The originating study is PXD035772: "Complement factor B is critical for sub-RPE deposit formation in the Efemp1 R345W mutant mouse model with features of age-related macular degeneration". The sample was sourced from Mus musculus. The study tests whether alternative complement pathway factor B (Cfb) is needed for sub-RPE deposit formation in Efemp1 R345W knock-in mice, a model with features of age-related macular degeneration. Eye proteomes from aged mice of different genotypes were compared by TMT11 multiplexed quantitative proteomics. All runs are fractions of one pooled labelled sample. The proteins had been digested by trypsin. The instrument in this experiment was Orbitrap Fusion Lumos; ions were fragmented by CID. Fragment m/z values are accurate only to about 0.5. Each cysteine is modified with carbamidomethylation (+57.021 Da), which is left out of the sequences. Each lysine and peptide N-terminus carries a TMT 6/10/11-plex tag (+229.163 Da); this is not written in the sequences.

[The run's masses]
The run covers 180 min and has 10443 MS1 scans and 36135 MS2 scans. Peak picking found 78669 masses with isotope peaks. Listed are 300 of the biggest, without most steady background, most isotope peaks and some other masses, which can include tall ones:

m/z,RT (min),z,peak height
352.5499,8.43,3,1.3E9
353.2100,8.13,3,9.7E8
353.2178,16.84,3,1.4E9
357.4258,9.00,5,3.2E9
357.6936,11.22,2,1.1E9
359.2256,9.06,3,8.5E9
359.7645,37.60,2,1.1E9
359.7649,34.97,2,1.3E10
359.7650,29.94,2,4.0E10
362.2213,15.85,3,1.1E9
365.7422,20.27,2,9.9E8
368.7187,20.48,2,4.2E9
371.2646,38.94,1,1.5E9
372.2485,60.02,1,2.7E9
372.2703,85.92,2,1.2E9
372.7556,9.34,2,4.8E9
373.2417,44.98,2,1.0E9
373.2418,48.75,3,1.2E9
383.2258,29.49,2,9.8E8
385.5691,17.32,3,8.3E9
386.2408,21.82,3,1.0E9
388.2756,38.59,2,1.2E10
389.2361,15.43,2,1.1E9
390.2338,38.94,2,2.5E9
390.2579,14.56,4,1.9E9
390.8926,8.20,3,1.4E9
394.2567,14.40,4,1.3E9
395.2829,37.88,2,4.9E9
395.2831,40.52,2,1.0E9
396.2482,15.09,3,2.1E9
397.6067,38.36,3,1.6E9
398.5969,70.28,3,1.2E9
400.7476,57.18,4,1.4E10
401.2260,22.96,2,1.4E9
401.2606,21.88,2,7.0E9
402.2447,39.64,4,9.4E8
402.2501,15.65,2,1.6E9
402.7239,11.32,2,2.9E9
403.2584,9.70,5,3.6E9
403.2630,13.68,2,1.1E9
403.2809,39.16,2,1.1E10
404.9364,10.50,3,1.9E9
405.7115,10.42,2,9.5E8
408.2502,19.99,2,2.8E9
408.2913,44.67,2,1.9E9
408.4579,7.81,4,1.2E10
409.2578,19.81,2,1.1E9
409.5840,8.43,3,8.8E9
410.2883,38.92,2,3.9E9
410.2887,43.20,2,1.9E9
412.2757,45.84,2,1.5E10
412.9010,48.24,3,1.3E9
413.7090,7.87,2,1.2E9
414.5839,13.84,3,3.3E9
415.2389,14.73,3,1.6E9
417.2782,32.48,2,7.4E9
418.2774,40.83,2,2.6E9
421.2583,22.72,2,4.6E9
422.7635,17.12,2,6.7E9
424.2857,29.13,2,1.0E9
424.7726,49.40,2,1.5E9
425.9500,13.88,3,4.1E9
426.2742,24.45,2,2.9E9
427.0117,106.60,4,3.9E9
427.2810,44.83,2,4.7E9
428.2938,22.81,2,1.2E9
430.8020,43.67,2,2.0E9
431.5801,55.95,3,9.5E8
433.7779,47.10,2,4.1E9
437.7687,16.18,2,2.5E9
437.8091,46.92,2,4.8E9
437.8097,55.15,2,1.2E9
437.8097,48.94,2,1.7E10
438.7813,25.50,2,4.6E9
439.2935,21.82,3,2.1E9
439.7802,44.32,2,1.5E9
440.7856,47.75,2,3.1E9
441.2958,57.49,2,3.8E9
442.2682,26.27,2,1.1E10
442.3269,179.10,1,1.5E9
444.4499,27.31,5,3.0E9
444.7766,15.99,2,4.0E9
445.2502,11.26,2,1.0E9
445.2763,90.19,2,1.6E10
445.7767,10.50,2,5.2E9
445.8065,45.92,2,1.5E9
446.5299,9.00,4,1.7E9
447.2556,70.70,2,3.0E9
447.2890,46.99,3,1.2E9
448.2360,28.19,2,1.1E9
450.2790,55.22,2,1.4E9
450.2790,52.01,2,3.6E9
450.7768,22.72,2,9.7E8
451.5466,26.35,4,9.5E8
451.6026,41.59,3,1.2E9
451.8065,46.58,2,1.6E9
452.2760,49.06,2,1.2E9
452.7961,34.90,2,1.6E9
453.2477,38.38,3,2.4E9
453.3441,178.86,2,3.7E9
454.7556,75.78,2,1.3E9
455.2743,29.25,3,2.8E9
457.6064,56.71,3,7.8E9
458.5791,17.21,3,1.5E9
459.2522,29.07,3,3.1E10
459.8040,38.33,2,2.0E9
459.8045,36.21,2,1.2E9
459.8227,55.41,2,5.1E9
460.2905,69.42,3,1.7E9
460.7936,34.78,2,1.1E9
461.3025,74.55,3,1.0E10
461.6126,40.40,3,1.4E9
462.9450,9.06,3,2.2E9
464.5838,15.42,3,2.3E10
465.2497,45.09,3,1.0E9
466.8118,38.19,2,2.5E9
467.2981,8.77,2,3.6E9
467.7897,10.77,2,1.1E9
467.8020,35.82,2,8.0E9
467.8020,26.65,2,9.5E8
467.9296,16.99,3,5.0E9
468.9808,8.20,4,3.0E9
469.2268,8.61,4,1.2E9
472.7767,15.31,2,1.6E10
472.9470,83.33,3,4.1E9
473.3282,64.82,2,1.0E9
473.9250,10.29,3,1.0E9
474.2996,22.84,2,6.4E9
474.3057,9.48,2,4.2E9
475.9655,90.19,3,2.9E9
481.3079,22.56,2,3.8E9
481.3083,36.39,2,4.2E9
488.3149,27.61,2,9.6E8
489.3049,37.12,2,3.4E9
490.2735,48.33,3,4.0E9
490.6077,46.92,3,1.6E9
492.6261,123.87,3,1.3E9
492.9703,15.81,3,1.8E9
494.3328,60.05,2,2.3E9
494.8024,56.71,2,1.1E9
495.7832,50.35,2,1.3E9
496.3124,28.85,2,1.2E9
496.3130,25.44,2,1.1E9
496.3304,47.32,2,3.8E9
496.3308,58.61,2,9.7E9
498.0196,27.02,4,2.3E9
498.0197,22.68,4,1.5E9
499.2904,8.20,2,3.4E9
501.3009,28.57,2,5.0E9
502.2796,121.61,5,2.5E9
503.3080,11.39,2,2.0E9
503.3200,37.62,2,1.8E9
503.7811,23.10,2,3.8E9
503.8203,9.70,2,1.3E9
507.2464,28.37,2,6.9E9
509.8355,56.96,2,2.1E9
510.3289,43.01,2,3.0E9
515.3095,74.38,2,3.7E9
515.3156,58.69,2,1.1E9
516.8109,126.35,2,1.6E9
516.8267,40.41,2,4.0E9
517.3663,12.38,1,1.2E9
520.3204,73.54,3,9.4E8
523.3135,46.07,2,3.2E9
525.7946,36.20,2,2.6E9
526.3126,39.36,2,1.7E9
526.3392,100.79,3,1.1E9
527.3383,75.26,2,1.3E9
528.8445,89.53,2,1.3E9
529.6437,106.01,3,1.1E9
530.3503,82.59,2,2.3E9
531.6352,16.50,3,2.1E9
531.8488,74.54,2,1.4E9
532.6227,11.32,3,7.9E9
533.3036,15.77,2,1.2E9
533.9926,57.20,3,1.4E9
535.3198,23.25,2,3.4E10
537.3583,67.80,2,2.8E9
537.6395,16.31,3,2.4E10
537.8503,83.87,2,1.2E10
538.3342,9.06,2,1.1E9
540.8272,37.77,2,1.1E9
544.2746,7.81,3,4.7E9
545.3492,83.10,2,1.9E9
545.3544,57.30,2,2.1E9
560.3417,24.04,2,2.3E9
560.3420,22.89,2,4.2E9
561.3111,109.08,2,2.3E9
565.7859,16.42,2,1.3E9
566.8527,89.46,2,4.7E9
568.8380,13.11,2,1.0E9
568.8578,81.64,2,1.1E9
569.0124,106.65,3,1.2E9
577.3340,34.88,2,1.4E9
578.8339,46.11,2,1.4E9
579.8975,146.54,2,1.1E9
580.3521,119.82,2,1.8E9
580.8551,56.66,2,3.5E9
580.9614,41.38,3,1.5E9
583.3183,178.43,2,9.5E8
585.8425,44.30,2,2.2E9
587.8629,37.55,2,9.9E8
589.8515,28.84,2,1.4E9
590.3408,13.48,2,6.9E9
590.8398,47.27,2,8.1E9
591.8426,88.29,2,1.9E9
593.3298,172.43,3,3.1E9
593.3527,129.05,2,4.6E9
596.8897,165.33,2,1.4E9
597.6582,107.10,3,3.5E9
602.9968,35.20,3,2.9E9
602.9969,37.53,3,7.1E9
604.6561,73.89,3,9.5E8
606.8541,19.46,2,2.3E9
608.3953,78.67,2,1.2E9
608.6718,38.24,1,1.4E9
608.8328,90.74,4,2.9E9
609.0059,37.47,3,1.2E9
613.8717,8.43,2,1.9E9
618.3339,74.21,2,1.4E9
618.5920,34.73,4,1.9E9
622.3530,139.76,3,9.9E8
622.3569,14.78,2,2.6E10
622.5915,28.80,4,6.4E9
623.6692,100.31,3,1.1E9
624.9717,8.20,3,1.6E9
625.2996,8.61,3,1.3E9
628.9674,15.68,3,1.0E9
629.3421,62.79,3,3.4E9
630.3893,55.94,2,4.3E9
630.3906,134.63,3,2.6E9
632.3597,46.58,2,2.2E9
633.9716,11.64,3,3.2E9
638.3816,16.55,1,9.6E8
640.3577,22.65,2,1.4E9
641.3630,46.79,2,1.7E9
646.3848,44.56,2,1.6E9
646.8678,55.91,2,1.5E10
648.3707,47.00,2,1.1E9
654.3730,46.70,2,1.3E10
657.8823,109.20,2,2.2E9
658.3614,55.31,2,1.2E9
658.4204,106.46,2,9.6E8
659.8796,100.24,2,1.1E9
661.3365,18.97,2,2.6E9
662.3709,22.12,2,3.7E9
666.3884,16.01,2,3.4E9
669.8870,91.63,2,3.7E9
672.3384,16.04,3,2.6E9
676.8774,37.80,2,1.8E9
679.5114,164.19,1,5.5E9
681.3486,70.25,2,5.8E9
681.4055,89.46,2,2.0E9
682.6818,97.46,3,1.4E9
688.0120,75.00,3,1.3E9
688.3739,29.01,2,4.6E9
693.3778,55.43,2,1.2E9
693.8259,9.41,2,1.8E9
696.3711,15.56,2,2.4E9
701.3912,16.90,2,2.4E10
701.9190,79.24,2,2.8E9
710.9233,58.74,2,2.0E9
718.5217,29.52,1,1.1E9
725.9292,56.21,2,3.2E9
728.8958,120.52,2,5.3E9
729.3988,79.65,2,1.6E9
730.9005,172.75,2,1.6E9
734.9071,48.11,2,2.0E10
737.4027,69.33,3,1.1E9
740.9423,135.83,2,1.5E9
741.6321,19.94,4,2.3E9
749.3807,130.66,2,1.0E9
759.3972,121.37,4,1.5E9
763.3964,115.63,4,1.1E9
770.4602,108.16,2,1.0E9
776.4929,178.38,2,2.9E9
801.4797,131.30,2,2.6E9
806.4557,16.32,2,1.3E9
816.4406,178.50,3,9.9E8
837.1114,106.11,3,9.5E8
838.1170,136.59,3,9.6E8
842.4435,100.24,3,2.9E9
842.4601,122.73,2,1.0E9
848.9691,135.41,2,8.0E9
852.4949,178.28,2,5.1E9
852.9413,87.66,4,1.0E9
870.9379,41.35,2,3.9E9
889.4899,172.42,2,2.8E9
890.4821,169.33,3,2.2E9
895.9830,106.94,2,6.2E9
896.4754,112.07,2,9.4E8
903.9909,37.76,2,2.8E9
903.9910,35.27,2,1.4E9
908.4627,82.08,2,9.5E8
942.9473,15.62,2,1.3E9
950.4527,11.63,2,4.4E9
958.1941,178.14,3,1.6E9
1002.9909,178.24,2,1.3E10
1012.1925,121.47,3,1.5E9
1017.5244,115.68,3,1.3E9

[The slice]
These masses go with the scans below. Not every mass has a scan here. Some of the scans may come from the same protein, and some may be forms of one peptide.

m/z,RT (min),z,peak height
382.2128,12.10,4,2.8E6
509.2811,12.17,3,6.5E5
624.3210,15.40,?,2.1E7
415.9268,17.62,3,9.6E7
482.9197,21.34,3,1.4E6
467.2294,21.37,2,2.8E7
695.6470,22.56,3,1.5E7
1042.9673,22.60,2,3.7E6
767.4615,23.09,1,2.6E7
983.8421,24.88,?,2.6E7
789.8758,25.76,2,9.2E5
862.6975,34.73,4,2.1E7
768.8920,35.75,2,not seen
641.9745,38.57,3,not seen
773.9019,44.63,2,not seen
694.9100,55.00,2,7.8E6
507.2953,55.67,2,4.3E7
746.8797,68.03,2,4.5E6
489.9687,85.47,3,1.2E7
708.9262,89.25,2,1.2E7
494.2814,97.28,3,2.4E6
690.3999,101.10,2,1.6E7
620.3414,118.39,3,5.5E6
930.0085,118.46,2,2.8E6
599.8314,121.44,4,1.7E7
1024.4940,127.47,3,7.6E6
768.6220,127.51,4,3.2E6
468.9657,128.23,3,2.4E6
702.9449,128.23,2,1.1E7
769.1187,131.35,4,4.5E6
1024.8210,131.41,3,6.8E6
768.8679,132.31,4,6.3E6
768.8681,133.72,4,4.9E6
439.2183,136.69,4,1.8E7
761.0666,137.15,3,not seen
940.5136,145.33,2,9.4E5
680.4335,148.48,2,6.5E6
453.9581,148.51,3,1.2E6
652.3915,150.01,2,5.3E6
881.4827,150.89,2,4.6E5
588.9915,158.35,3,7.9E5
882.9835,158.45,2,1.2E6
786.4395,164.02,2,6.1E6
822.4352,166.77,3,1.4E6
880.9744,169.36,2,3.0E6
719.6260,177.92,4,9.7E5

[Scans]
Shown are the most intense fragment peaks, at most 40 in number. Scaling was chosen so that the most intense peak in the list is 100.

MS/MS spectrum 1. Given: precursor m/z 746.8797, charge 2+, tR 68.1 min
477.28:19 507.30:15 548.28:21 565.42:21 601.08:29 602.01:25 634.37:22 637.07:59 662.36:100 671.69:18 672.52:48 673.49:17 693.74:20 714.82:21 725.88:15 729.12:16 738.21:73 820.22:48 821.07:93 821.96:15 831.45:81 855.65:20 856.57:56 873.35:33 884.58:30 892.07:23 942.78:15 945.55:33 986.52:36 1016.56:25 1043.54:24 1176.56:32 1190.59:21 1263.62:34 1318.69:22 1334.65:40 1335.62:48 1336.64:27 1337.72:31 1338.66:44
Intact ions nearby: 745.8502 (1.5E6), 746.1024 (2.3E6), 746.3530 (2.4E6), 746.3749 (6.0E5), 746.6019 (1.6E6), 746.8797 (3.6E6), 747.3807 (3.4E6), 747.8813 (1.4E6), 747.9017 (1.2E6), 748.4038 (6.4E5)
Leading candidate: SCANPNLGFQR - 0.99
Protein: Dual specificity protein phosphatase 22 (Dusp22, Q99N11)
Fragment assignments:
477.28 b2
507.30 y4
548.28 b3
634.37 a4
662.36 b4
738.21 p-H2O++
831.45 y7
873.35 b6
945.55 y8
986.52 b7
1016.56 y9
1043.54 b8
1176.56 y10
1190.59 b9
1318.69 b10

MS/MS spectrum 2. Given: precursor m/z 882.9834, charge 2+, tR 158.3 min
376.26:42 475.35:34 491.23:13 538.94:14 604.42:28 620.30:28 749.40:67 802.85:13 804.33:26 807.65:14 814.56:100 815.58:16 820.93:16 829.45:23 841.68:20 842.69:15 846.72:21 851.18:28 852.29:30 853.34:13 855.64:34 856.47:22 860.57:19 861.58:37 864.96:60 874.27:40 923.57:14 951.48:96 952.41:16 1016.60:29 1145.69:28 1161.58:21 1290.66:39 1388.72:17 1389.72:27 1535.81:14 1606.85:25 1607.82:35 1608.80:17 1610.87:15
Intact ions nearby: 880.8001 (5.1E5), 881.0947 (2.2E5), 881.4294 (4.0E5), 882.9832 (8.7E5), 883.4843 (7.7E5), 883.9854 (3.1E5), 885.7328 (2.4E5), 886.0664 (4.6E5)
Leading candidate: FNEEMAPIEVK - 0.99
Protein: 3-ketoacyl-CoA thiolase, mitochondrial (Acaa2, Q8BWT1)
Fragment assignments:
376.26 y1
475.35 y2
491.23 b2
604.42 y3
620.30 b3
749.40 b4
814.56 y5
815.58 y5 M+1
874.27 p-H2O++
951.48 b6
952.41 b6 M+1
1016.60 y7
1145.69 y8
1161.58 b8
1290.66 b9
1388.72 y10
1389.72 b10

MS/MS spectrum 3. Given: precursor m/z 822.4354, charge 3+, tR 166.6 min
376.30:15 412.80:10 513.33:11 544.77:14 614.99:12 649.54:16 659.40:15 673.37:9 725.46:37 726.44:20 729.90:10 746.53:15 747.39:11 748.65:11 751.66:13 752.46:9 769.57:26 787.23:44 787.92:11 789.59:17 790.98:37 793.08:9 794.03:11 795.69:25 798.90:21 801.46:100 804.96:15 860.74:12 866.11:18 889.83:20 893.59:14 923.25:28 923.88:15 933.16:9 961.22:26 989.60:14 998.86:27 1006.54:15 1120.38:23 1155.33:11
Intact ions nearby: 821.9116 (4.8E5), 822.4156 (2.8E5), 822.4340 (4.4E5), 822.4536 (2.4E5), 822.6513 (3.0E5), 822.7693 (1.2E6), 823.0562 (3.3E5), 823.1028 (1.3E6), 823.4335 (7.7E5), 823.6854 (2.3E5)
Leading candidate: M[+15.9949]VFQALAQYQTDVPDHK - 0.70
Protein: Complement C3 (C3, P01027), if the peptide is right
Fragment assignments:
376.30 y1
412.80 y5++
513.33 y2
649.54 b9++
725.46 y4
726.44 y4 M+1
989.60 b7-NH3
1006.54 b7

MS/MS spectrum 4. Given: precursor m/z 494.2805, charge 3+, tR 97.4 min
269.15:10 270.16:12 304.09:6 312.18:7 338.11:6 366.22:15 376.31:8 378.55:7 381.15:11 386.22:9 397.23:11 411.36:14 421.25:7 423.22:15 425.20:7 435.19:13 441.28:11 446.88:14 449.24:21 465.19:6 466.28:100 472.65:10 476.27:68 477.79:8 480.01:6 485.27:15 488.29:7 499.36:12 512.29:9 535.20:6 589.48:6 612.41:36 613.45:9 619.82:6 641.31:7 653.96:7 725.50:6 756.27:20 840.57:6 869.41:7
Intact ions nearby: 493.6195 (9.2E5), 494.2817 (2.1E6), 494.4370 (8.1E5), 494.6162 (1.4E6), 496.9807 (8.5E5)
Leading candidate: GVIILDEAHER - 0.99
Protein: ATP-dependent RNA helicase DHX15 (Dhx15, O35286)
Fragment assignments:
304.09 y2
312.18 y5-H2O++
366.22 y9+++
378.55 y6++
386.22 b2
423.22 y3-H2O
435.19 y7++
441.28 y3
476.27 b7-H2O++
485.27 b7++
488.29 p-H2O+++
499.36 b3
512.29 y4
612.41 b4
613.45 b4 M+1
641.31 y5
653.96 b10++
725.50 b5
756.27 y6
840.57 b6
869.41 y7

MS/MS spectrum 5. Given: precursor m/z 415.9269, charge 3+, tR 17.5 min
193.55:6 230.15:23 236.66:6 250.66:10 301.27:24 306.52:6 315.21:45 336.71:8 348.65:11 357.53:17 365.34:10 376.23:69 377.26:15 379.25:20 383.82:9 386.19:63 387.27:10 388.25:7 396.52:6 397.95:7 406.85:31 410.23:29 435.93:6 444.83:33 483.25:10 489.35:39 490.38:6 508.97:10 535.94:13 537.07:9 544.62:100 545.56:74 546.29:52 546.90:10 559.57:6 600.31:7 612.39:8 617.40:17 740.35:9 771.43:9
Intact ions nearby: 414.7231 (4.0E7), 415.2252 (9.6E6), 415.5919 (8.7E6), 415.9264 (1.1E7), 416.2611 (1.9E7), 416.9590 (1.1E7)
Leading candidate: RQDAGLK - 0.98
Protein: Dapper homolog 2 (Dact2, Q7TN08)
Fragment assignments:
193.55 b1++
315.21 b3++
376.23 y1
377.26 y1 M+1
379.25 b5++
386.19 b1
387.27 b1 M+1
410.23 p-H2O+++
435.93 b6++
489.35 y2
490.38 y2 M+1
546.29 y3
600.31 y4-NH3
612.39 b3-NH3
617.40 y4
740.35 b5-NH3

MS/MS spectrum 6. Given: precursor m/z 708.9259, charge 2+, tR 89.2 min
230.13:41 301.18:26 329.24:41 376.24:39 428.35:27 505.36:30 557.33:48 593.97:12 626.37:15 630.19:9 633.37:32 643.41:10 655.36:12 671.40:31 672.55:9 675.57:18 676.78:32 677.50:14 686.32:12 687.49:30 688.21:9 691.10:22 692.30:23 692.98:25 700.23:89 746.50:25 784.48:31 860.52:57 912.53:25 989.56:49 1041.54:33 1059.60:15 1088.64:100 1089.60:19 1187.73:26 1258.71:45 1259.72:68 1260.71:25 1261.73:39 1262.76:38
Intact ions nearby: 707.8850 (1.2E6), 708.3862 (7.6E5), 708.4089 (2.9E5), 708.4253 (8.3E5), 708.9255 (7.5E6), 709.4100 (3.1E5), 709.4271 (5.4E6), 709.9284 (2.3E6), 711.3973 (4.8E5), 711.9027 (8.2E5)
Leading candidate: VVENLQEK - 0.99
Protein: Junctional cadherin 5-associated protein (Jcad, Q5DTX6)
Fragment assignments:
301.18 a1
329.24 b1
376.24 y1
428.35 b2
505.36 y2
557.33 b3
633.37 y3
643.41 a4
671.40 b4
672.55 b4 M+1
700.23 p-H2O++
746.50 y4
784.48 b5
860.52 y5
912.53 b6
989.56 y6
1041.54 b7
1088.64 y7
1089.60 y7 M+1

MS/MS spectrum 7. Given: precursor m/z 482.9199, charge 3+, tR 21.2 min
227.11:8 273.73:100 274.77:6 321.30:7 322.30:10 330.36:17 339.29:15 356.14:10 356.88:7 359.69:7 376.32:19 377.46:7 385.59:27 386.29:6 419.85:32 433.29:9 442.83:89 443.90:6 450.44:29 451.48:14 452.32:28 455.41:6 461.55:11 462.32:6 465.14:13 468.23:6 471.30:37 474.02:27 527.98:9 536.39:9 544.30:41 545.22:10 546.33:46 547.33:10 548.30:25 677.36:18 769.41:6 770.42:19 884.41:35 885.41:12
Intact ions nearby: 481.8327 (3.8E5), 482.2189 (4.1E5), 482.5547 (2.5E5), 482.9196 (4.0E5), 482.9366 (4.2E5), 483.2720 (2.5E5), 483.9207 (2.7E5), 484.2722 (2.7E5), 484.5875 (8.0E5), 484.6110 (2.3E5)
Leading candidate: EGQPEEDGK - 0.99
Protein: High mobility group nucleosome-binding domain-containing protein 5 (Hmgn5, Q9JL35)
Fragment assignments:
321.30 b4++
330.36 y4-H2O++
339.29 y4++
376.32 y1
385.59 b5++
433.29 y2
450.44 b6++
452.32 y6++
544.30 b3
545.22 b3 M+1
548.30 y3
677.36 y4
770.42 b5

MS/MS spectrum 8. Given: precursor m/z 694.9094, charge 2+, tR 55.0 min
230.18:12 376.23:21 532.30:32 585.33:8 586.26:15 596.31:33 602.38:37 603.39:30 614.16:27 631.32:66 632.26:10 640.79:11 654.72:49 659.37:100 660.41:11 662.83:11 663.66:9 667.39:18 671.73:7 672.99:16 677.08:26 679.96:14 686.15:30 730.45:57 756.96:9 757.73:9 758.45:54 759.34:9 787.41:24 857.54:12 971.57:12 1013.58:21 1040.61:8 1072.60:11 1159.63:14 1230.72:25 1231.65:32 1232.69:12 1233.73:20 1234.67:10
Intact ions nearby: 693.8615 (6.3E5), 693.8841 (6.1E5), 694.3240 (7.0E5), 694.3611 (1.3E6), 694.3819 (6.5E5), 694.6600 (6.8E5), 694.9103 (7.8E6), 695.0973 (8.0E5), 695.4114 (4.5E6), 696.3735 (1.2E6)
Leading candidate: STNVVGPEK - 0.99
Protein: Junctional cadherin 5-associated protein (Jcad, Q5DTX6)
Fragment assignments:
376.23 y1
532.30 b3
585.33 y3-NH3
602.38 y3
631.32 b4
632.26 b4 M+1
659.37 y4
660.41 y4 M+1
686.15 p-H2O++
730.45 b5
758.45 y5
759.34 y5 M+1
787.41 b6
857.54 y6
971.57 y7
1013.58 b8
1072.60 y8

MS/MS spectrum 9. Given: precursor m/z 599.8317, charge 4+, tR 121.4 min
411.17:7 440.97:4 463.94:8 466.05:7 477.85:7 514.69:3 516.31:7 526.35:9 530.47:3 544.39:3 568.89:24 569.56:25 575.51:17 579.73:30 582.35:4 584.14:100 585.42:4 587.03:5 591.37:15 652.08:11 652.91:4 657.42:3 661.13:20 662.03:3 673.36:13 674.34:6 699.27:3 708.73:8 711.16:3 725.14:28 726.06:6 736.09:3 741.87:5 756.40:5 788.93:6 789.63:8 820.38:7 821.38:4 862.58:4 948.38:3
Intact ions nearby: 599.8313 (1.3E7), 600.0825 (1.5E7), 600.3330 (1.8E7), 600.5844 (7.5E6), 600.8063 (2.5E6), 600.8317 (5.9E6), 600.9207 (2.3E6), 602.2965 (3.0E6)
Leading candidate: VSGALIRPLPSQQM[+15.9949]FDHVR - 0.99
Protein: Protein disulfide-isomerase TMX3 (Tmx3, Q8BXZ1)
Fragment assignments:
411.17 y3
463.94 b7++
526.35 y4
544.39 b4
568.89 b9++
582.35 y9++
652.08 b11-H2O++
657.42 b5
661.13 b11++
673.36 y5
674.34 y5 M+1
708.73 b17+++
725.14 b12++
820.38 y6
821.38 y6 M+1
948.38 y7

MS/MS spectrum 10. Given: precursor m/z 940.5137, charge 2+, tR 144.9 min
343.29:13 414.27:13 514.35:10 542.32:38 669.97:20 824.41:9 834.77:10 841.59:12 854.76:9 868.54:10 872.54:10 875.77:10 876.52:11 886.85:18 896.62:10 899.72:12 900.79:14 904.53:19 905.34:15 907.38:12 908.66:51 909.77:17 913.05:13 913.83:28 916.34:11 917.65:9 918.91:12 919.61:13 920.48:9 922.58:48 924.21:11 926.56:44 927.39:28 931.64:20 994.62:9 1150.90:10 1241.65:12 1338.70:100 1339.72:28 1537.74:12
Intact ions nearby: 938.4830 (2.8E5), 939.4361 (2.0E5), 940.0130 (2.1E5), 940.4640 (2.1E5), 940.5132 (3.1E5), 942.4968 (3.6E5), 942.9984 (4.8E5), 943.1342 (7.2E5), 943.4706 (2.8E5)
Leading candidate: LAQPPEFYEEAK - 0.90
Protein: Junctional cadherin 5-associated protein (Jcad, Q5DTX6)
Fragment assignments:
343.29 b1
414.27 b2
514.35 a3
542.32 b3
669.97 y9++
868.54 y5
931.64 p-H2O++
994.62 b7-H2O
1241.65 y8
1338.70 y9
1339.72 y9 M+1
1537.74 y11

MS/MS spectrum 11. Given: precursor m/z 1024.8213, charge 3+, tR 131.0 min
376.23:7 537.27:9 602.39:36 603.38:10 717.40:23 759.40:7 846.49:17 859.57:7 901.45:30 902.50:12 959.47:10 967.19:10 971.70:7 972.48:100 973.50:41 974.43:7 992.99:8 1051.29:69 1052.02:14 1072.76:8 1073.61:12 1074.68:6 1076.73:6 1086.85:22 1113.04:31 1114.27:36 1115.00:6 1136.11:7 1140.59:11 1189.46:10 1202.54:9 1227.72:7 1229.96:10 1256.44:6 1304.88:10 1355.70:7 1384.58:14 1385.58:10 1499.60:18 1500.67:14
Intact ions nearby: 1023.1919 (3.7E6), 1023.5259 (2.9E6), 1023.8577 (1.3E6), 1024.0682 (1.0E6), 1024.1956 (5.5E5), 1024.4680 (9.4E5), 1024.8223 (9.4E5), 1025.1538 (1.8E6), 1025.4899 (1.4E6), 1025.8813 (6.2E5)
Leading candidate: EEAAEAAAPASQN[+0.9840]GDDLENLEDPEK - 0.85
Protein: C->U-editing enzyme APOBEC-2 (Apobec2, Q9WV35)
Fragment assignments:
376.23 y1
537.27 y7++
602.39 y3
603.38 y3 M+1
717.40 y4
759.40 b5
846.49 y5
859.57 y13++
901.45 b7
902.50 b7 M+1
959.47 y6
967.19 y15++
972.48 b8
973.50 b8 M+1
1051.29 y17++
1073.61 y7
1074.68 y7 M+1
1086.85 y18++
1113.04 y19-H2O++
1114.27 b20++
1140.59 b10
1202.54 y8
1355.70 b12

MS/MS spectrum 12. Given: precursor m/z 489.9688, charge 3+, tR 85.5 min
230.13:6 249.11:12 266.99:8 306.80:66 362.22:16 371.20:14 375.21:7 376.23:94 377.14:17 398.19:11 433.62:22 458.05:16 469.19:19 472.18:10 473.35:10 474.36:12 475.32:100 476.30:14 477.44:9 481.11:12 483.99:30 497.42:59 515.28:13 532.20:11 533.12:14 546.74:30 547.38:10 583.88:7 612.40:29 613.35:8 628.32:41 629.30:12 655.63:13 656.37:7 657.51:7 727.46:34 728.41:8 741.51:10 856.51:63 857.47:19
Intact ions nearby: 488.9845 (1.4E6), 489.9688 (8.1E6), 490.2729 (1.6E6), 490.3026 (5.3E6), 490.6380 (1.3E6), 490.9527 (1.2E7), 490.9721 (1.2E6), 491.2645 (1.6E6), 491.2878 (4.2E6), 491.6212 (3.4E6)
Leading candidate: EGVLVEHVK - 0.90
Protein: Bis(5'-adenosyl)-triphosphatase enpp4 (Enpp4, Q8BTJ4)
Fragment assignments:
306.80 y3++
362.22 y4-H2O++
371.20 y4++
376.23 y1
377.14 y1 M+1
398.19 b2-H2O
475.32 y2
476.30 y2 M+1
483.99 p-H2O+++
497.42 b7++
515.28 b3
546.74 b8++
612.40 y3
613.35 y3 M+1
628.32 b4
629.30 b4 M+1
727.46 b5
728.41 b5 M+1
741.51 y4
856.51 b6
857.47 b6 M+1

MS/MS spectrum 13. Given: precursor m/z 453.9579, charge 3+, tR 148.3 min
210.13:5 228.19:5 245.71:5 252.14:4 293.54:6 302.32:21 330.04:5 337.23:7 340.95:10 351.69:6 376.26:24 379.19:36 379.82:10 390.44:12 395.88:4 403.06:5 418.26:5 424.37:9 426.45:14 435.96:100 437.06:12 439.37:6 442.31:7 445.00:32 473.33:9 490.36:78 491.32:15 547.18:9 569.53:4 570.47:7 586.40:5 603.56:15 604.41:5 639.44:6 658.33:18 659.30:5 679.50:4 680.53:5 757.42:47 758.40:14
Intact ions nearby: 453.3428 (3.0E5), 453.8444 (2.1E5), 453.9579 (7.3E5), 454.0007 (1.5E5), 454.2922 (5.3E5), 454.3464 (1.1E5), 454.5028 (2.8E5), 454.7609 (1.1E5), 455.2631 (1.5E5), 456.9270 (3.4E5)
Leading candidate: SVLEVINK - 0.98
Protein: Inactive phospholipase C-like protein 1 (Plcl1, Q3USB7)
Fragment assignments:
245.71 y2++
302.32 y3++
351.69 y4++
376.26 y1
379.19 b5++
435.96 b6++
490.36 y2
491.32 y2 M+1
586.40 y3-NH3
603.56 y3
604.41 y3 M+1
658.33 b4
659.30 b4 M+1
757.42 b5
758.40 b5 M+1

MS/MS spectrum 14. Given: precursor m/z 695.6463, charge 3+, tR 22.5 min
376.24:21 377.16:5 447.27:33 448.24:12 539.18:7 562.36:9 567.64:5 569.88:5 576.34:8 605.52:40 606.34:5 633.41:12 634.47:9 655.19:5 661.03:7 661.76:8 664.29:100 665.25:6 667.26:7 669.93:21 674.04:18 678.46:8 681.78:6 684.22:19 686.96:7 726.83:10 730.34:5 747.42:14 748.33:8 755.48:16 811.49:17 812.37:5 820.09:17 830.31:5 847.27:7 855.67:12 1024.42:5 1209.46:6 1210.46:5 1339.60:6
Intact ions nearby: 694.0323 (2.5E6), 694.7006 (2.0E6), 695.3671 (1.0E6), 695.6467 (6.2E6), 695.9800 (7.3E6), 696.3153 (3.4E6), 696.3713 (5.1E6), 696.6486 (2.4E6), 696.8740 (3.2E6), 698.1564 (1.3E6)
Leading candidate: DECNM[+15.9949]ENAENGEAK - 0.99
Protein: High mobility group nucleosome-binding domain-containing protein 5 (Hmgn5, Q9JL35)
Fragment assignments:
376.24 y1
377.16 y1 M+1
447.27 y2
448.24 y2 M+1
569.88 b7++
576.34 y3
605.52 b8++
633.41 y4
669.93 b9++
726.83 b10++ or y11++
747.42 y5
755.48 b11++
820.09 b12++
855.67 b13++
1024.42 b6
1209.46 b8
1210.46 b8 M+1

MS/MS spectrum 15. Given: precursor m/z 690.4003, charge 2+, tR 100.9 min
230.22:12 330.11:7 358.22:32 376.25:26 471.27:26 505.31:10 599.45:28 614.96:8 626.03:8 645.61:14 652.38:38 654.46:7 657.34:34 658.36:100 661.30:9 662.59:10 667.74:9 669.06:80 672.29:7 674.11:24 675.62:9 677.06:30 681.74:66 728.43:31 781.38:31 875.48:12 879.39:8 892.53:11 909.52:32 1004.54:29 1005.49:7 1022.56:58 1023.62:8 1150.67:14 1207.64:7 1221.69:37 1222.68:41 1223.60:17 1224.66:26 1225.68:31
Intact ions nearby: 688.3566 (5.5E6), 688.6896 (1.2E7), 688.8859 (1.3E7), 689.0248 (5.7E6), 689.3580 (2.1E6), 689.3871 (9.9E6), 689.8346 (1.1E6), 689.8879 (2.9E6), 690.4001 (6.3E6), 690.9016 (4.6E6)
Leading candidate: QLQEFEK - 0.99
Protein: Dual specificity protein phosphatase 22 (Dusp22, Q99N11)
Fragment assignments:
330.11 a1
358.22 b1
376.25 y1
471.27 b2
505.31 y2
599.45 b3
652.38 y3
681.74 p-H2O++
728.43 b4
781.38 y4
875.48 b5
892.53 y5-NH3
909.52 y5
1004.54 b6
1022.56 y6
1023.62 y6 M+1

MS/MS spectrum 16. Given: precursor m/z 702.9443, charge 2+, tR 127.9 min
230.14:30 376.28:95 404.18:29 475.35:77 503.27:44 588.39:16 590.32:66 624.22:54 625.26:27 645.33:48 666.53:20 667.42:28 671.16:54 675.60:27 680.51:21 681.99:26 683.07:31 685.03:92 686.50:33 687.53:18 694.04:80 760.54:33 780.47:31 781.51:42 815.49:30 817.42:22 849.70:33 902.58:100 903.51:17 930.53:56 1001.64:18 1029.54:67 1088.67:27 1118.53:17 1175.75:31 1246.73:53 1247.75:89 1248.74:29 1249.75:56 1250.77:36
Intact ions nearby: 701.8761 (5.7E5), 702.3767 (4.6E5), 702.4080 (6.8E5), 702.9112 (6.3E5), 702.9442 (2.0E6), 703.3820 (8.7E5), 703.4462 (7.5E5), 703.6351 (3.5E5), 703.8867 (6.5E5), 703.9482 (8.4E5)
Leading candidate: SSVSLGGIVK - 0.99
Protein: Regulator of G-protein signaling 9 (Rgs9, O54828)
Fragment assignments:
376.28 y1
404.18 b2
475.35 y2
503.27 b3
588.39 y3
590.32 b4
645.33 y4
694.04 p-H2O++
760.54 b6
815.49 y6
817.42 b7
902.58 y7
903.51 y7 M+1
930.53 b8
1001.64 y8
1029.54 b9
1088.67 y9

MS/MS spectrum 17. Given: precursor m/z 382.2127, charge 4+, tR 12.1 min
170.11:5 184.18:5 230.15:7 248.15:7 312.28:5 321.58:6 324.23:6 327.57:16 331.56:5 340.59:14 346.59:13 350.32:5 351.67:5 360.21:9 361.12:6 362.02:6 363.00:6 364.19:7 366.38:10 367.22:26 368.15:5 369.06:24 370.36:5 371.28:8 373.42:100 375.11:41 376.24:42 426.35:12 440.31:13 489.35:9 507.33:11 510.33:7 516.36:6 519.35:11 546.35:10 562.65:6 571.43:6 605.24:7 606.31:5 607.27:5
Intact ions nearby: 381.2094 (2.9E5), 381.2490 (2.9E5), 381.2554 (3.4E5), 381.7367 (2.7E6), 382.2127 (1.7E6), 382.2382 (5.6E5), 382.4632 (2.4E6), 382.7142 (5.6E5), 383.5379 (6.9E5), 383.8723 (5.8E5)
Leading candidate: HQSCHTGIK - 0.99
Protein: Vascular endothelial zinc finger 1 (Vezf1, Q9Z162)
Fragment assignments:
324.23 y4++
327.57 b6+++
346.59 b7+++
367.22 b1
368.15 b1 M+1
376.24 y1
440.31 b5++
489.35 y2
507.33 y7-H2O++
516.36 y7++
519.35 b7++
546.35 y3

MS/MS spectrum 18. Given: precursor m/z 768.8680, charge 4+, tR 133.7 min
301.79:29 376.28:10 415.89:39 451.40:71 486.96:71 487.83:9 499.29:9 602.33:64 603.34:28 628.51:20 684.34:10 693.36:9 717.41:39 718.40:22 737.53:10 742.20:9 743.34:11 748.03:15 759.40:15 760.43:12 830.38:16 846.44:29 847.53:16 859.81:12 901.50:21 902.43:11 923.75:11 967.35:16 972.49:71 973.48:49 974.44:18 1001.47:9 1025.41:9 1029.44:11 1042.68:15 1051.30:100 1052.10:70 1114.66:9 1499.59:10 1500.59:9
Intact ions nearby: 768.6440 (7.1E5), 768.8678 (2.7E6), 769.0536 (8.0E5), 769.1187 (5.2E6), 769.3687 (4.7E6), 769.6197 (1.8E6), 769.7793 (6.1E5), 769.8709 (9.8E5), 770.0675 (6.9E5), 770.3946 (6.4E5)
Same neutral mass as scan 11, at another charge, but 3 min later. The peaks in common include scan 11's b8, y1, y3, y4, y5, y13++, y15++ and y17++.
Leading candidate: EEAAEAAAPASQN[+0.9840]GDDLENLEDPEK - 0.75 or EEAAEAAAPASQNGDDLEN[+0.9840]LEDPEK - 0.15
Protein: C->U-editing enzyme APOBEC-2 (Apobec2, Q9WV35)
Fragment assignments (first sequence):
301.79 y3++
376.28 y1
415.89 b6++
451.40 b7++
486.96 b8++
602.33 y3
603.34 y3 M+1
717.41 y4
718.40 y4 M+1
759.40 b5
830.38 b6
846.44 y5
847.53 y5 M+1
859.81 y13++
901.50 b7
902.43 b7 M+1
923.75 y14++
967.35 y15++
972.49 b8
973.48 b8 M+1
1051.30 y17++

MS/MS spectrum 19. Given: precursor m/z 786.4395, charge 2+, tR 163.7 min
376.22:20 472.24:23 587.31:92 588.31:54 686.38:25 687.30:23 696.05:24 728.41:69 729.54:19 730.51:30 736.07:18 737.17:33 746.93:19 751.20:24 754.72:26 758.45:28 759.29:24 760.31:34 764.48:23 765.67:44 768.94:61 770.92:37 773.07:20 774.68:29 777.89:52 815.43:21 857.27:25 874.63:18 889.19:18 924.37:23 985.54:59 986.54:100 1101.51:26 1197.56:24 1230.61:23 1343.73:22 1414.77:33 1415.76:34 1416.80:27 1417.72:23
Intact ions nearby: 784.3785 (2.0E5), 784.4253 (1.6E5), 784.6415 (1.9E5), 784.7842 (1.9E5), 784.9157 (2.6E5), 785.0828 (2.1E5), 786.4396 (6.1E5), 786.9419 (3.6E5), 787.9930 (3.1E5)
Leading candidate: LEDGIEFYK - 0.95
Protein: Pleckstrin (Plek, Q9JHK5)
Fragment assignments:
376.22 y1
472.24 b2
587.31 b3
686.38 y3
777.89 p-H2O++
815.43 y4
985.54 y6

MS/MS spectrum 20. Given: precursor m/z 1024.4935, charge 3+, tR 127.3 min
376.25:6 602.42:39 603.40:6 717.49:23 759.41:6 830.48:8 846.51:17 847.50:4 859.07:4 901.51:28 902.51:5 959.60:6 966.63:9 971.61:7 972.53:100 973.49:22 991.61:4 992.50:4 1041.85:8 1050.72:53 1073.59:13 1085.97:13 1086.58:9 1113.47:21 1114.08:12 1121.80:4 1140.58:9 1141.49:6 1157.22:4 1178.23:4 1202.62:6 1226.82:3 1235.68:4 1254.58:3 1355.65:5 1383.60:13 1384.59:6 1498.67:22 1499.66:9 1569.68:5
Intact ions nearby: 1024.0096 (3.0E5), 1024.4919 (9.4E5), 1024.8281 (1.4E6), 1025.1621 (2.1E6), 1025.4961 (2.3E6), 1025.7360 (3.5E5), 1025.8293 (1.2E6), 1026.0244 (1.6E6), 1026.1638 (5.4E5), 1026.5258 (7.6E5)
Against scan 11, the neutral mass is about 0.98 Da lighter. The peaks in common include that scan's b12, y1, y3, y4, y5, y6, y7 and y8.
Leading candidate: EEAAEAAAPASQNGDDLENLEDPEK - 0.99
Protein: C->U-editing enzyme APOBEC-2 (Apobec2, Q9WV35)
Fragment assignments:
376.25 y1
602.42 y3
603.40 y3 M+1
717.49 y4
759.41 b5
830.48 b6
846.51 y5
847.50 y5 M+1
859.07 y13++
901.51 b7
902.51 b7 M+1
959.60 y6
966.63 y15++
972.53 b8
973.49 b8 M+1
1050.72 y17++
1073.59 y7
1085.97 y18++
1113.47 b20++
1121.80 y19++
1140.58 b10
1141.49 b10 M+1
1157.22 y20++
1178.23 b21++
1202.62 y8
1226.82 b22-H2O++
1235.68 b22++
1355.65 b12

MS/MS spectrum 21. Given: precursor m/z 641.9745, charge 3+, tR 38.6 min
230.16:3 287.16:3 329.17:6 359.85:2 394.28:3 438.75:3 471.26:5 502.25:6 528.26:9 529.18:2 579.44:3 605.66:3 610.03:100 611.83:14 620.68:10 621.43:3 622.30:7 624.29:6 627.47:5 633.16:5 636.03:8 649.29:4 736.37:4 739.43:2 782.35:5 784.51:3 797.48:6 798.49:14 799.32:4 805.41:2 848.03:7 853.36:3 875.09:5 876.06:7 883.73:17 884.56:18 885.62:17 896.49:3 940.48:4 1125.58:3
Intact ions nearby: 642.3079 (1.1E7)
Leading candidate: TGNFSCASACGPRPGR - 0.99
Protein: a variant or close relative of Keratin, type II cuticular Hb1 (Krt81, Q9ERE2)
Fragment assignments:
329.17 y3
502.25 b3
622.30 y6-NH3
649.29 b4
736.37 b5
782.35 y7-NH3
797.48 y15++
798.49 b13++
853.36 y8-NH3
896.49 b6
1125.58 b9

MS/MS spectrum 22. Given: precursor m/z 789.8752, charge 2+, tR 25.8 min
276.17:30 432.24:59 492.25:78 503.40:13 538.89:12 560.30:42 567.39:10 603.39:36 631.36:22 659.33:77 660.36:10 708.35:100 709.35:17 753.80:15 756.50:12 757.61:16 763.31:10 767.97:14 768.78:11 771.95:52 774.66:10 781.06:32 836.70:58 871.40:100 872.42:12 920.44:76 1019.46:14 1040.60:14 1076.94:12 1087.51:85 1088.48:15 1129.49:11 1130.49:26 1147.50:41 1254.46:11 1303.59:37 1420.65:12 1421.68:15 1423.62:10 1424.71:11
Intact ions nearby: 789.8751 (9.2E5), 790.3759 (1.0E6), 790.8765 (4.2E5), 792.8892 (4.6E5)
Leading candidate: SDQVPDTDSETR - 0.99
Protein: Complement C3 (C3, P01027)
Fragment assignments:
276.17 y2
432.24 b2
492.25 y4
560.30 b3
631.36 a4
659.33 b4
660.36 b4 M+1
708.35 y6
709.35 y6 M+1
756.50 b5
781.06 p-H2O++
871.40 b6
872.42 b6 M+1
920.44 y8
1019.46 y9
1087.51 b8
1088.48 b8 M+1
1129.49 y10-H2O
1130.49 y10-NH3
1147.50 y10
1303.59 b10

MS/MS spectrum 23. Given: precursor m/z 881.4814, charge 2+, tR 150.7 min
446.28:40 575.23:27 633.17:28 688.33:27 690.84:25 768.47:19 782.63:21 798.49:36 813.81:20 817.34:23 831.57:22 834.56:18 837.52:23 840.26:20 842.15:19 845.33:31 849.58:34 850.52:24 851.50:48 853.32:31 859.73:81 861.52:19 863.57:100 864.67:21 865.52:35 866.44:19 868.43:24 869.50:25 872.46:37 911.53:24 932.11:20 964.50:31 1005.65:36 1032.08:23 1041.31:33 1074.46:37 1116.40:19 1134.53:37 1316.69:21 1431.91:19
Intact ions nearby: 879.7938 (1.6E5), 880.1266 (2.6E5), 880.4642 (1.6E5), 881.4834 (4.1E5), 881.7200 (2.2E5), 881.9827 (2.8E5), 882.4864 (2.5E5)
Leading candidate: TDEIYIAGSPLTPR - 0.90
Protein: Retinoblastoma-like protein 2 (Rbl2, Q64700)
Fragment assignments:
446.28 b2
575.23 b3
688.33 b4
798.49 y8
851.50 b5
872.46 p-H2O++
911.53 y9
964.50 b6
1074.46 y10
1316.69 y12
1431.91 y13

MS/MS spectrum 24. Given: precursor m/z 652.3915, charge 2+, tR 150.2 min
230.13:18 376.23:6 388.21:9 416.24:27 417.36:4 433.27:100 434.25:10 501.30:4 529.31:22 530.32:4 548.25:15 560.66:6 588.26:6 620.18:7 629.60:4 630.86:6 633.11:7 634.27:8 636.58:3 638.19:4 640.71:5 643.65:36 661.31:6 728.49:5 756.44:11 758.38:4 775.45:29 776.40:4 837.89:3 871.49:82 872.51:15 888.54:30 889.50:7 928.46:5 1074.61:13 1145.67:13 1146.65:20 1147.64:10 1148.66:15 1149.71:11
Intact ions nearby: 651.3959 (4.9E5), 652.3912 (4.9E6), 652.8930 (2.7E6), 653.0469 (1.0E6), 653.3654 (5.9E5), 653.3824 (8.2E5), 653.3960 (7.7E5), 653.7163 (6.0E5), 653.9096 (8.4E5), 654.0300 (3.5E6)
Leading candidate: WINIDGK - 0.99
Protein: Regulator of G-protein signaling 9 (Rgs9, O54828)
Fragment assignments:
376.23 y1
388.21 a1
416.24 b1
417.36 b1 M+1
433.27 y2
434.25 y2 M+1
501.30 a2
529.31 b2
548.25 y3
643.65 p-H2O++
661.31 y4
728.49 a4
756.44 b4
758.38 y5-NH3
775.45 y5
776.40 y5 M+1
871.49 b5
872.51 b5 M+1
888.54 y6
889.50 y6 M+1
928.46 b6

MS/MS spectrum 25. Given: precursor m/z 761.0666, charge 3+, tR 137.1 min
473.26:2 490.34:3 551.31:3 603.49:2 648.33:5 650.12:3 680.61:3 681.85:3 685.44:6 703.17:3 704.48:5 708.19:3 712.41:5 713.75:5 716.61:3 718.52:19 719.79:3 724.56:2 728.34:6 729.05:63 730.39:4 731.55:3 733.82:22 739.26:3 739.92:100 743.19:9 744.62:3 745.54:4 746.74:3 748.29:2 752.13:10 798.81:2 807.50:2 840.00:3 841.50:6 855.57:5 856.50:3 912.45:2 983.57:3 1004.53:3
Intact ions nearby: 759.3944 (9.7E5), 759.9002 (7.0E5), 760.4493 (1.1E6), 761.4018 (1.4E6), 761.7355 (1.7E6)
Leading candidate: VLNEAVGAM[+15.9949]M[+15.9949]YHTITLTR - 0.90
Protein: C-terminal-binding protein 2 (Ctbp2, P56546)
Fragment assignments:
473.26 y4-NH3
490.34 y4
603.49 y5
704.48 y6
840.00 b13++
841.50 y7
855.57 b6
856.50 b6 M+1
983.57 b8
1004.53 y8

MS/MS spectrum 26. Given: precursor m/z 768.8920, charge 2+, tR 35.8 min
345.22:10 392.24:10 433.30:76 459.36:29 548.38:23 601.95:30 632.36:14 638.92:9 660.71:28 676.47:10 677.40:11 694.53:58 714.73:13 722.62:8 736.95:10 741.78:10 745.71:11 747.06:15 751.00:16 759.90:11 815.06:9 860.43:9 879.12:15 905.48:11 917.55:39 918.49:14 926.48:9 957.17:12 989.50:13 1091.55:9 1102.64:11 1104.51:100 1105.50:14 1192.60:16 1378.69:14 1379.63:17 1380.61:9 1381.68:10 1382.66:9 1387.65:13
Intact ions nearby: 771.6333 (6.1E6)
Leading candidate: DTGEEVEDGK - 0.99
Protein: High mobility group nucleosome-binding domain-containing protein 5 (Hmgn5, Q9JL35)
Fragment assignments:
345.22 b1
433.30 y2
548.38 y3
632.36 b4
677.40 y4
759.90 p-H2O++
860.43 b6
905.48 y6
989.50 b7
1091.55 y8
1104.51 b8
1105.50 b8 M+1
1192.60 y9

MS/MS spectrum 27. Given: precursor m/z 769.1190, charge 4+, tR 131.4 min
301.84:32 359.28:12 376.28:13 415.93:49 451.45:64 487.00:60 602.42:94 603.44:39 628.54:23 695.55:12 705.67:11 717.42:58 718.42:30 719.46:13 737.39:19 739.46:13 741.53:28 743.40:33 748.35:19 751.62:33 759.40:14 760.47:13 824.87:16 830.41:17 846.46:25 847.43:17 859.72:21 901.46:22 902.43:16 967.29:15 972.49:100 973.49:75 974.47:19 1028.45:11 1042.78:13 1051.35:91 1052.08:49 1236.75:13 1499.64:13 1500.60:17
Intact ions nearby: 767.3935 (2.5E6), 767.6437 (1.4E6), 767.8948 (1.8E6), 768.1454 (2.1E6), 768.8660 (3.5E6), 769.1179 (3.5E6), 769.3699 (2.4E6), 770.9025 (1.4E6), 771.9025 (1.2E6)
Leading candidate: EEAAEAAAPASQN[+0.9840]GDDLENLEDPEK selected as M+1 - 0.70 or EEAAEAAAPASQNGDDLEN[+0.9840]LEDPEK selected as M+1 - 0.15
Protein: C->U-editing enzyme APOBEC-2 (Apobec2, Q9WV35)
Fragment assignments (first sequence):
301.84 y3++
376.28 y1
415.93 b6++
451.45 b7++
487.00 b8++
602.42 y3
603.44 y3 M+1
717.42 y4
718.42 y4 M+1
759.40 b5
830.41 b6
846.46 y5
847.43 y5 M+1
859.72 y13++
901.46 b7
902.43 b7 M+1
967.29 y15++
972.49 b8
973.49 b8 M+1
1051.35 y17++

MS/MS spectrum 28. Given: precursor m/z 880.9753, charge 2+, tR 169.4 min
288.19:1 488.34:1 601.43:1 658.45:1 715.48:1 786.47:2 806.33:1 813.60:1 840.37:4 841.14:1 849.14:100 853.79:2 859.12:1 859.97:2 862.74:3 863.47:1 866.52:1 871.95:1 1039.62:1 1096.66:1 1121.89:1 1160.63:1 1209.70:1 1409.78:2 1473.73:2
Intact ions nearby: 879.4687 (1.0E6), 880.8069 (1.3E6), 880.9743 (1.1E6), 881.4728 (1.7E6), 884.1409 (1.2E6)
Leading candidate: EELNM[+15.9949]IQGALELR - 0.90
Protein: Metal transporter CNNM4 (Cnnm4, Q69ZF7)
Fragment assignments:
488.34 b2
715.48 b4
1473.73 b11

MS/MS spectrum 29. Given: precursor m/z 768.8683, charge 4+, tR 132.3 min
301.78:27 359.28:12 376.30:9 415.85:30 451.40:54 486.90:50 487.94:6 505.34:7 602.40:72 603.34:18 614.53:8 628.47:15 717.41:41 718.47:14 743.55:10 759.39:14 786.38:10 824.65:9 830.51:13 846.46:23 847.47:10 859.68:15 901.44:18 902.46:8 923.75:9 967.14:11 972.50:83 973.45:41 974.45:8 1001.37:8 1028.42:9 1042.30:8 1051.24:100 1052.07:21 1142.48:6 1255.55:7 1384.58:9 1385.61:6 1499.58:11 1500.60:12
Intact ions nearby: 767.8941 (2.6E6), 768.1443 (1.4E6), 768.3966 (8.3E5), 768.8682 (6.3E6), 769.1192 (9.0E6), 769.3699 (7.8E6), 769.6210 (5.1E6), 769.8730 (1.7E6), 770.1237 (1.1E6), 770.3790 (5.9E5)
The same neutral mass as scan 11, at another charge. The peaks in common include scan 11's b8, y1, y3, y4, y5, y13++, y15++ and y17++.
Leading candidate: EEAAEAAAPASQN[+0.9840]GDDLENLEDPEK - 0.75 or EEAAEAAAPASQNGDDLEN[+0.9840]LEDPEK - 0.15
Protein: C->U-editing enzyme APOBEC-2 (Apobec2, Q9WV35)
Fragment assignments (first sequence):
301.78 y3++
376.30 y1
415.85 b6++
451.40 b7++
486.90 b8++
505.34 y2
602.40 y3
603.34 y3 M+1
614.53 b11++
717.41 y4
718.47 y4 M+1
759.39 b5
830.51 b6
846.46 y5
847.47 y5 M+1
859.68 y13++
901.44 b7
902.46 b7 M+1
923.75 y14++
967.14 y15++
972.50 b8
973.45 b8 M+1
1051.24 y17++

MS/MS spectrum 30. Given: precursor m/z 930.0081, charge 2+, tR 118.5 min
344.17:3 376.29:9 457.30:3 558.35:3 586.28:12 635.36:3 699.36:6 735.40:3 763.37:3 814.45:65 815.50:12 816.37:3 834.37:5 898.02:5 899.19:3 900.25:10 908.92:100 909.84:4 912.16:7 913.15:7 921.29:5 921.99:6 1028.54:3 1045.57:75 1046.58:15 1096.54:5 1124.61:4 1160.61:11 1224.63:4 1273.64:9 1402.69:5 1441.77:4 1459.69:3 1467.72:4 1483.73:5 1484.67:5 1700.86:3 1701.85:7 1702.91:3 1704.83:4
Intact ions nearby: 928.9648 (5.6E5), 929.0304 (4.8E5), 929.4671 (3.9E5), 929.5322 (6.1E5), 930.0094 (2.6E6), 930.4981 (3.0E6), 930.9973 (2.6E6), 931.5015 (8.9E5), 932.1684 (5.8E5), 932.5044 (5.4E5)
Leading candidate: NLEIDPNAQCVK - 0.99
Protein: Keratin, type II cuticular Hb1 (Krt81, Q9ERE2) (or a close relative)
Fragment assignments:
344.17 b1
376.29 y1
558.35 a3
586.28 b3
635.36 y3
699.36 b4
763.37 y4
814.45 b5
815.50 b5 M+1
834.37 y5
1028.54 y7-NH3
1045.57 y7
1046.58 y7 M+1
1096.54 b8
1160.61 y8
1224.63 b9
1273.64 y9
1402.69 y10
1483.73 b11
1484.67 b11 M+1

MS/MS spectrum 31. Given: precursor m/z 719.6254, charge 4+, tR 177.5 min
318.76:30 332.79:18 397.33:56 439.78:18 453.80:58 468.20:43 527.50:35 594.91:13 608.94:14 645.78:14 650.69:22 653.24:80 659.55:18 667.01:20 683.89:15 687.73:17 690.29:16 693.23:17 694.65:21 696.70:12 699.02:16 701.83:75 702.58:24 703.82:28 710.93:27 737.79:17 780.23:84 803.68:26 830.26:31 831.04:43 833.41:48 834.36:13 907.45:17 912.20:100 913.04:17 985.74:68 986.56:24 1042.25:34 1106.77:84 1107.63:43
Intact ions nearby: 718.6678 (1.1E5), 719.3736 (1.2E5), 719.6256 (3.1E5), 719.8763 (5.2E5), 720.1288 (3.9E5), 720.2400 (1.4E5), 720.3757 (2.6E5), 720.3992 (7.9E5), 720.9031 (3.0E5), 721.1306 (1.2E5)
Leading candidate: THPVEIFYTPEPERDYLEAAIR - 0.90
Protein: ATP-dependent RNA helicase DHX15 (Dhx15, O35286)
Fragment assignments:
332.79 b4++
397.33 b5++
453.80 b6++
468.20 b2
527.50 b7++
608.94 b8++
659.55 b9++
667.01 y11++
780.23 y13++
803.68 y20+++
830.26 y14++
912.20 y15++
985.74 y16++
1042.25 y17++
1106.77 y18++ or y9

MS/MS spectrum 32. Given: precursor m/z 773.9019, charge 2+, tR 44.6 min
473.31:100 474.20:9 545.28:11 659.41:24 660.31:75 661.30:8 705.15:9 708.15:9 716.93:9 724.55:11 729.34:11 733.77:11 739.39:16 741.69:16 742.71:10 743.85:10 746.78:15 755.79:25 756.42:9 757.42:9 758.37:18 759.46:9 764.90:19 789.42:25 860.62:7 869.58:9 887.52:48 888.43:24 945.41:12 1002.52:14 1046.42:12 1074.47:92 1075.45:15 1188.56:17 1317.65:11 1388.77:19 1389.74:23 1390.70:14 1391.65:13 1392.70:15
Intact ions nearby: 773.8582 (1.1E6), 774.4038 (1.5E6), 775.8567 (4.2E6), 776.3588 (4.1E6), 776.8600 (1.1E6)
Leading candidate: EGEDEVGEPK - 0.99
Protein: Protein RRP5 homolog (Pdcd11, Q6NS46)
Fragment assignments:
473.31 y2
474.20 y2 M+1
545.28 b3
659.41 y4
660.31 b4
661.30 b4 M+1
758.37 y5
759.46 y5 M+1
764.90 p-H2O++
789.42 b5
887.52 y6
888.43 b6
945.41 b7
1002.52 y7
1074.47 b8
1075.45 b8 M+1
1188.56 y9

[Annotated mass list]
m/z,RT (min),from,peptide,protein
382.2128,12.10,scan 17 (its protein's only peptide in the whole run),HQSCHTGIK,Vezf1 (rests on one peptide)
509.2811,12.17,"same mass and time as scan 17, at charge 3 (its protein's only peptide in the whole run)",HQSCHTGIK,Vezf1 (rests on one peptide)
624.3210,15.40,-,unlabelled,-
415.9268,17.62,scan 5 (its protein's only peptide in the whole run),RQDAGLK,Dact2 (rests on one peptide)
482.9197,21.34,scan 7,EGQPEEDGK,Hmgn5
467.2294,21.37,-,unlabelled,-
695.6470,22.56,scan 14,DECNM[+15.9949]ENAENGEAK,Hmgn5
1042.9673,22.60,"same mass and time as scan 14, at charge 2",DECNM[+15.9949]ENAENGEAK,Hmgn5
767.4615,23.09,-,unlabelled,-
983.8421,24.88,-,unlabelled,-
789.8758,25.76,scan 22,SDQVPDTDSETR,C3
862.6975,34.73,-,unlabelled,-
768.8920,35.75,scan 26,DTGEEVEDGK,Hmgn5
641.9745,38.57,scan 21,TGNFSCASACGPRPGR,a variant or close relative of Krt81
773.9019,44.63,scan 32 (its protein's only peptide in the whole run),EGEDEVGEPK,Pdcd11 (rests on one peptide)
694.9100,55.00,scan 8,STNVVGPEK,Jcad
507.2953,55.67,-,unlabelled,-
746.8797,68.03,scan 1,SCANPNLGFQR,Dusp22
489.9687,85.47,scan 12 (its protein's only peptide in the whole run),EGVLVEHVK,Enpp4 (rests on one peptide)
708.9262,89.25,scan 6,VVENLQEK,Jcad
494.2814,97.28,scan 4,GVIILDEAHER,Dhx15
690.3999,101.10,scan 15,QLQEFEK,Dusp22
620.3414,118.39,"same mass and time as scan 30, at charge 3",NLEIDPNAQCVK,Krt81 (or a close relative)
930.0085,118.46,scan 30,NLEIDPNAQCVK,Krt81 (or a close relative)
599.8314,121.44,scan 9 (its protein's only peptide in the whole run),VSGALIRPLPSQQM[+15.9949]FDHVR,Tmx3 (rests on one peptide)
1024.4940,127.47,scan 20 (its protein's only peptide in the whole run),EEAAEAAAPASQNGDDLENLEDPEK,Apobec2 (rests on one peptide)
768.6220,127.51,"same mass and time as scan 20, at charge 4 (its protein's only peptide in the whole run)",EEAAEAAAPASQNGDDLENLEDPEK,Apobec2 (rests on one peptide)
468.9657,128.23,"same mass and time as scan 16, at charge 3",SSVSLGGIVK,Rgs9
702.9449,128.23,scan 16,SSVSLGGIVK,Rgs9
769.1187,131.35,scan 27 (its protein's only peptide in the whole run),EEAAEAAAPASQN[+0.9840]GDDLENLEDPEK selected as M+1 (uncertain),Apobec2 (rests on one peptide)
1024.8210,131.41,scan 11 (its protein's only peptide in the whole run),EEAAEAAAPASQN[+0.9840]GDDLENLEDPEK,Apobec2 (rests on one peptide)
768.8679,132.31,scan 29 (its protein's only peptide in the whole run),EEAAEAAAPASQN[+0.9840]GDDLENLEDPEK (site uncertain),Apobec2 (rests on one peptide)
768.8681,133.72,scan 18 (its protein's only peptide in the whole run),EEAAEAAAPASQN[+0.9840]GDDLENLEDPEK (site uncertain),Apobec2 (rests on one peptide)
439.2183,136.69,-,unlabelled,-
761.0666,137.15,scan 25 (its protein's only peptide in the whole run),VLNEAVGAM[+15.9949]M[+15.9949]YHTITLTR,Ctbp2 (rests on one peptide)
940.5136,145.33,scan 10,LAQPPEFYEEAK,Jcad
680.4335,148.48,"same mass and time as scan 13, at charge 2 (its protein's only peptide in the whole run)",SVLEVINK,Plcl1 (rests on one peptide)
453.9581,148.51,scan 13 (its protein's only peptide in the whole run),SVLEVINK,Plcl1 (rests on one peptide)
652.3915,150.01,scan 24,WINIDGK,Rgs9
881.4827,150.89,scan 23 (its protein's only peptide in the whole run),TDEIYIAGSPLTPR,Rbl2 (rests on one peptide)
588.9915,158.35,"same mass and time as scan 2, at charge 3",FNEEMAPIEVK,Acaa2
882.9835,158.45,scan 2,FNEEMAPIEVK,Acaa2
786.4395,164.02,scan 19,LEDGIEFYK,Plek
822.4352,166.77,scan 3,M[+15.9949]VFQALAQYQTDVPDHK (uncertain),"C3, if the peptide is right"
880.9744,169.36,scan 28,EELNM[+15.9949]IQGALELR,Cnnm4
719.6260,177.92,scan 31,THPVEIFYTPEPERDYLEAAIR,Dhx15

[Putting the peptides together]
- Scans 1 and 15: 2 peptides of Dual specificity protein phosphatase 22 (Dusp22, Q99N11). These scans cover residues 123-140 of its 184 residues.
- Scans 4 and 31: 2 peptides of ATP-dependent RNA helicase DHX15 (Dhx15, O35286). These scans cover residues 255-265 and 316-337 of its 795 residues.
- Scans 6, 8 and 10: 3 peptides of Junctional cadherin 5-associated protein (Jcad, Q5DTX6). These scans cover residues 439-450, 1190-1198 and 1206-1213 of its 1320 residues.
- Scans 7, 14 and 26: 3 peptides of High mobility group nucleosome-binding domain-containing protein 5 (Hmgn5, Q9JL35). These scans cover residues 70-83, 143-152 and 237-245 of its 406 residues.
- Scans 16 and 24: 2 peptides of Regulator of G-protein signaling 9 (Rgs9, O54828). These scans cover residues 240-249 and 362-368 of its 675 residues.
- Scans 21 and 30: 2 peptides of Keratin, type II cuticular Hb1 (Krt81, Q9ERE2) or of its close relatives.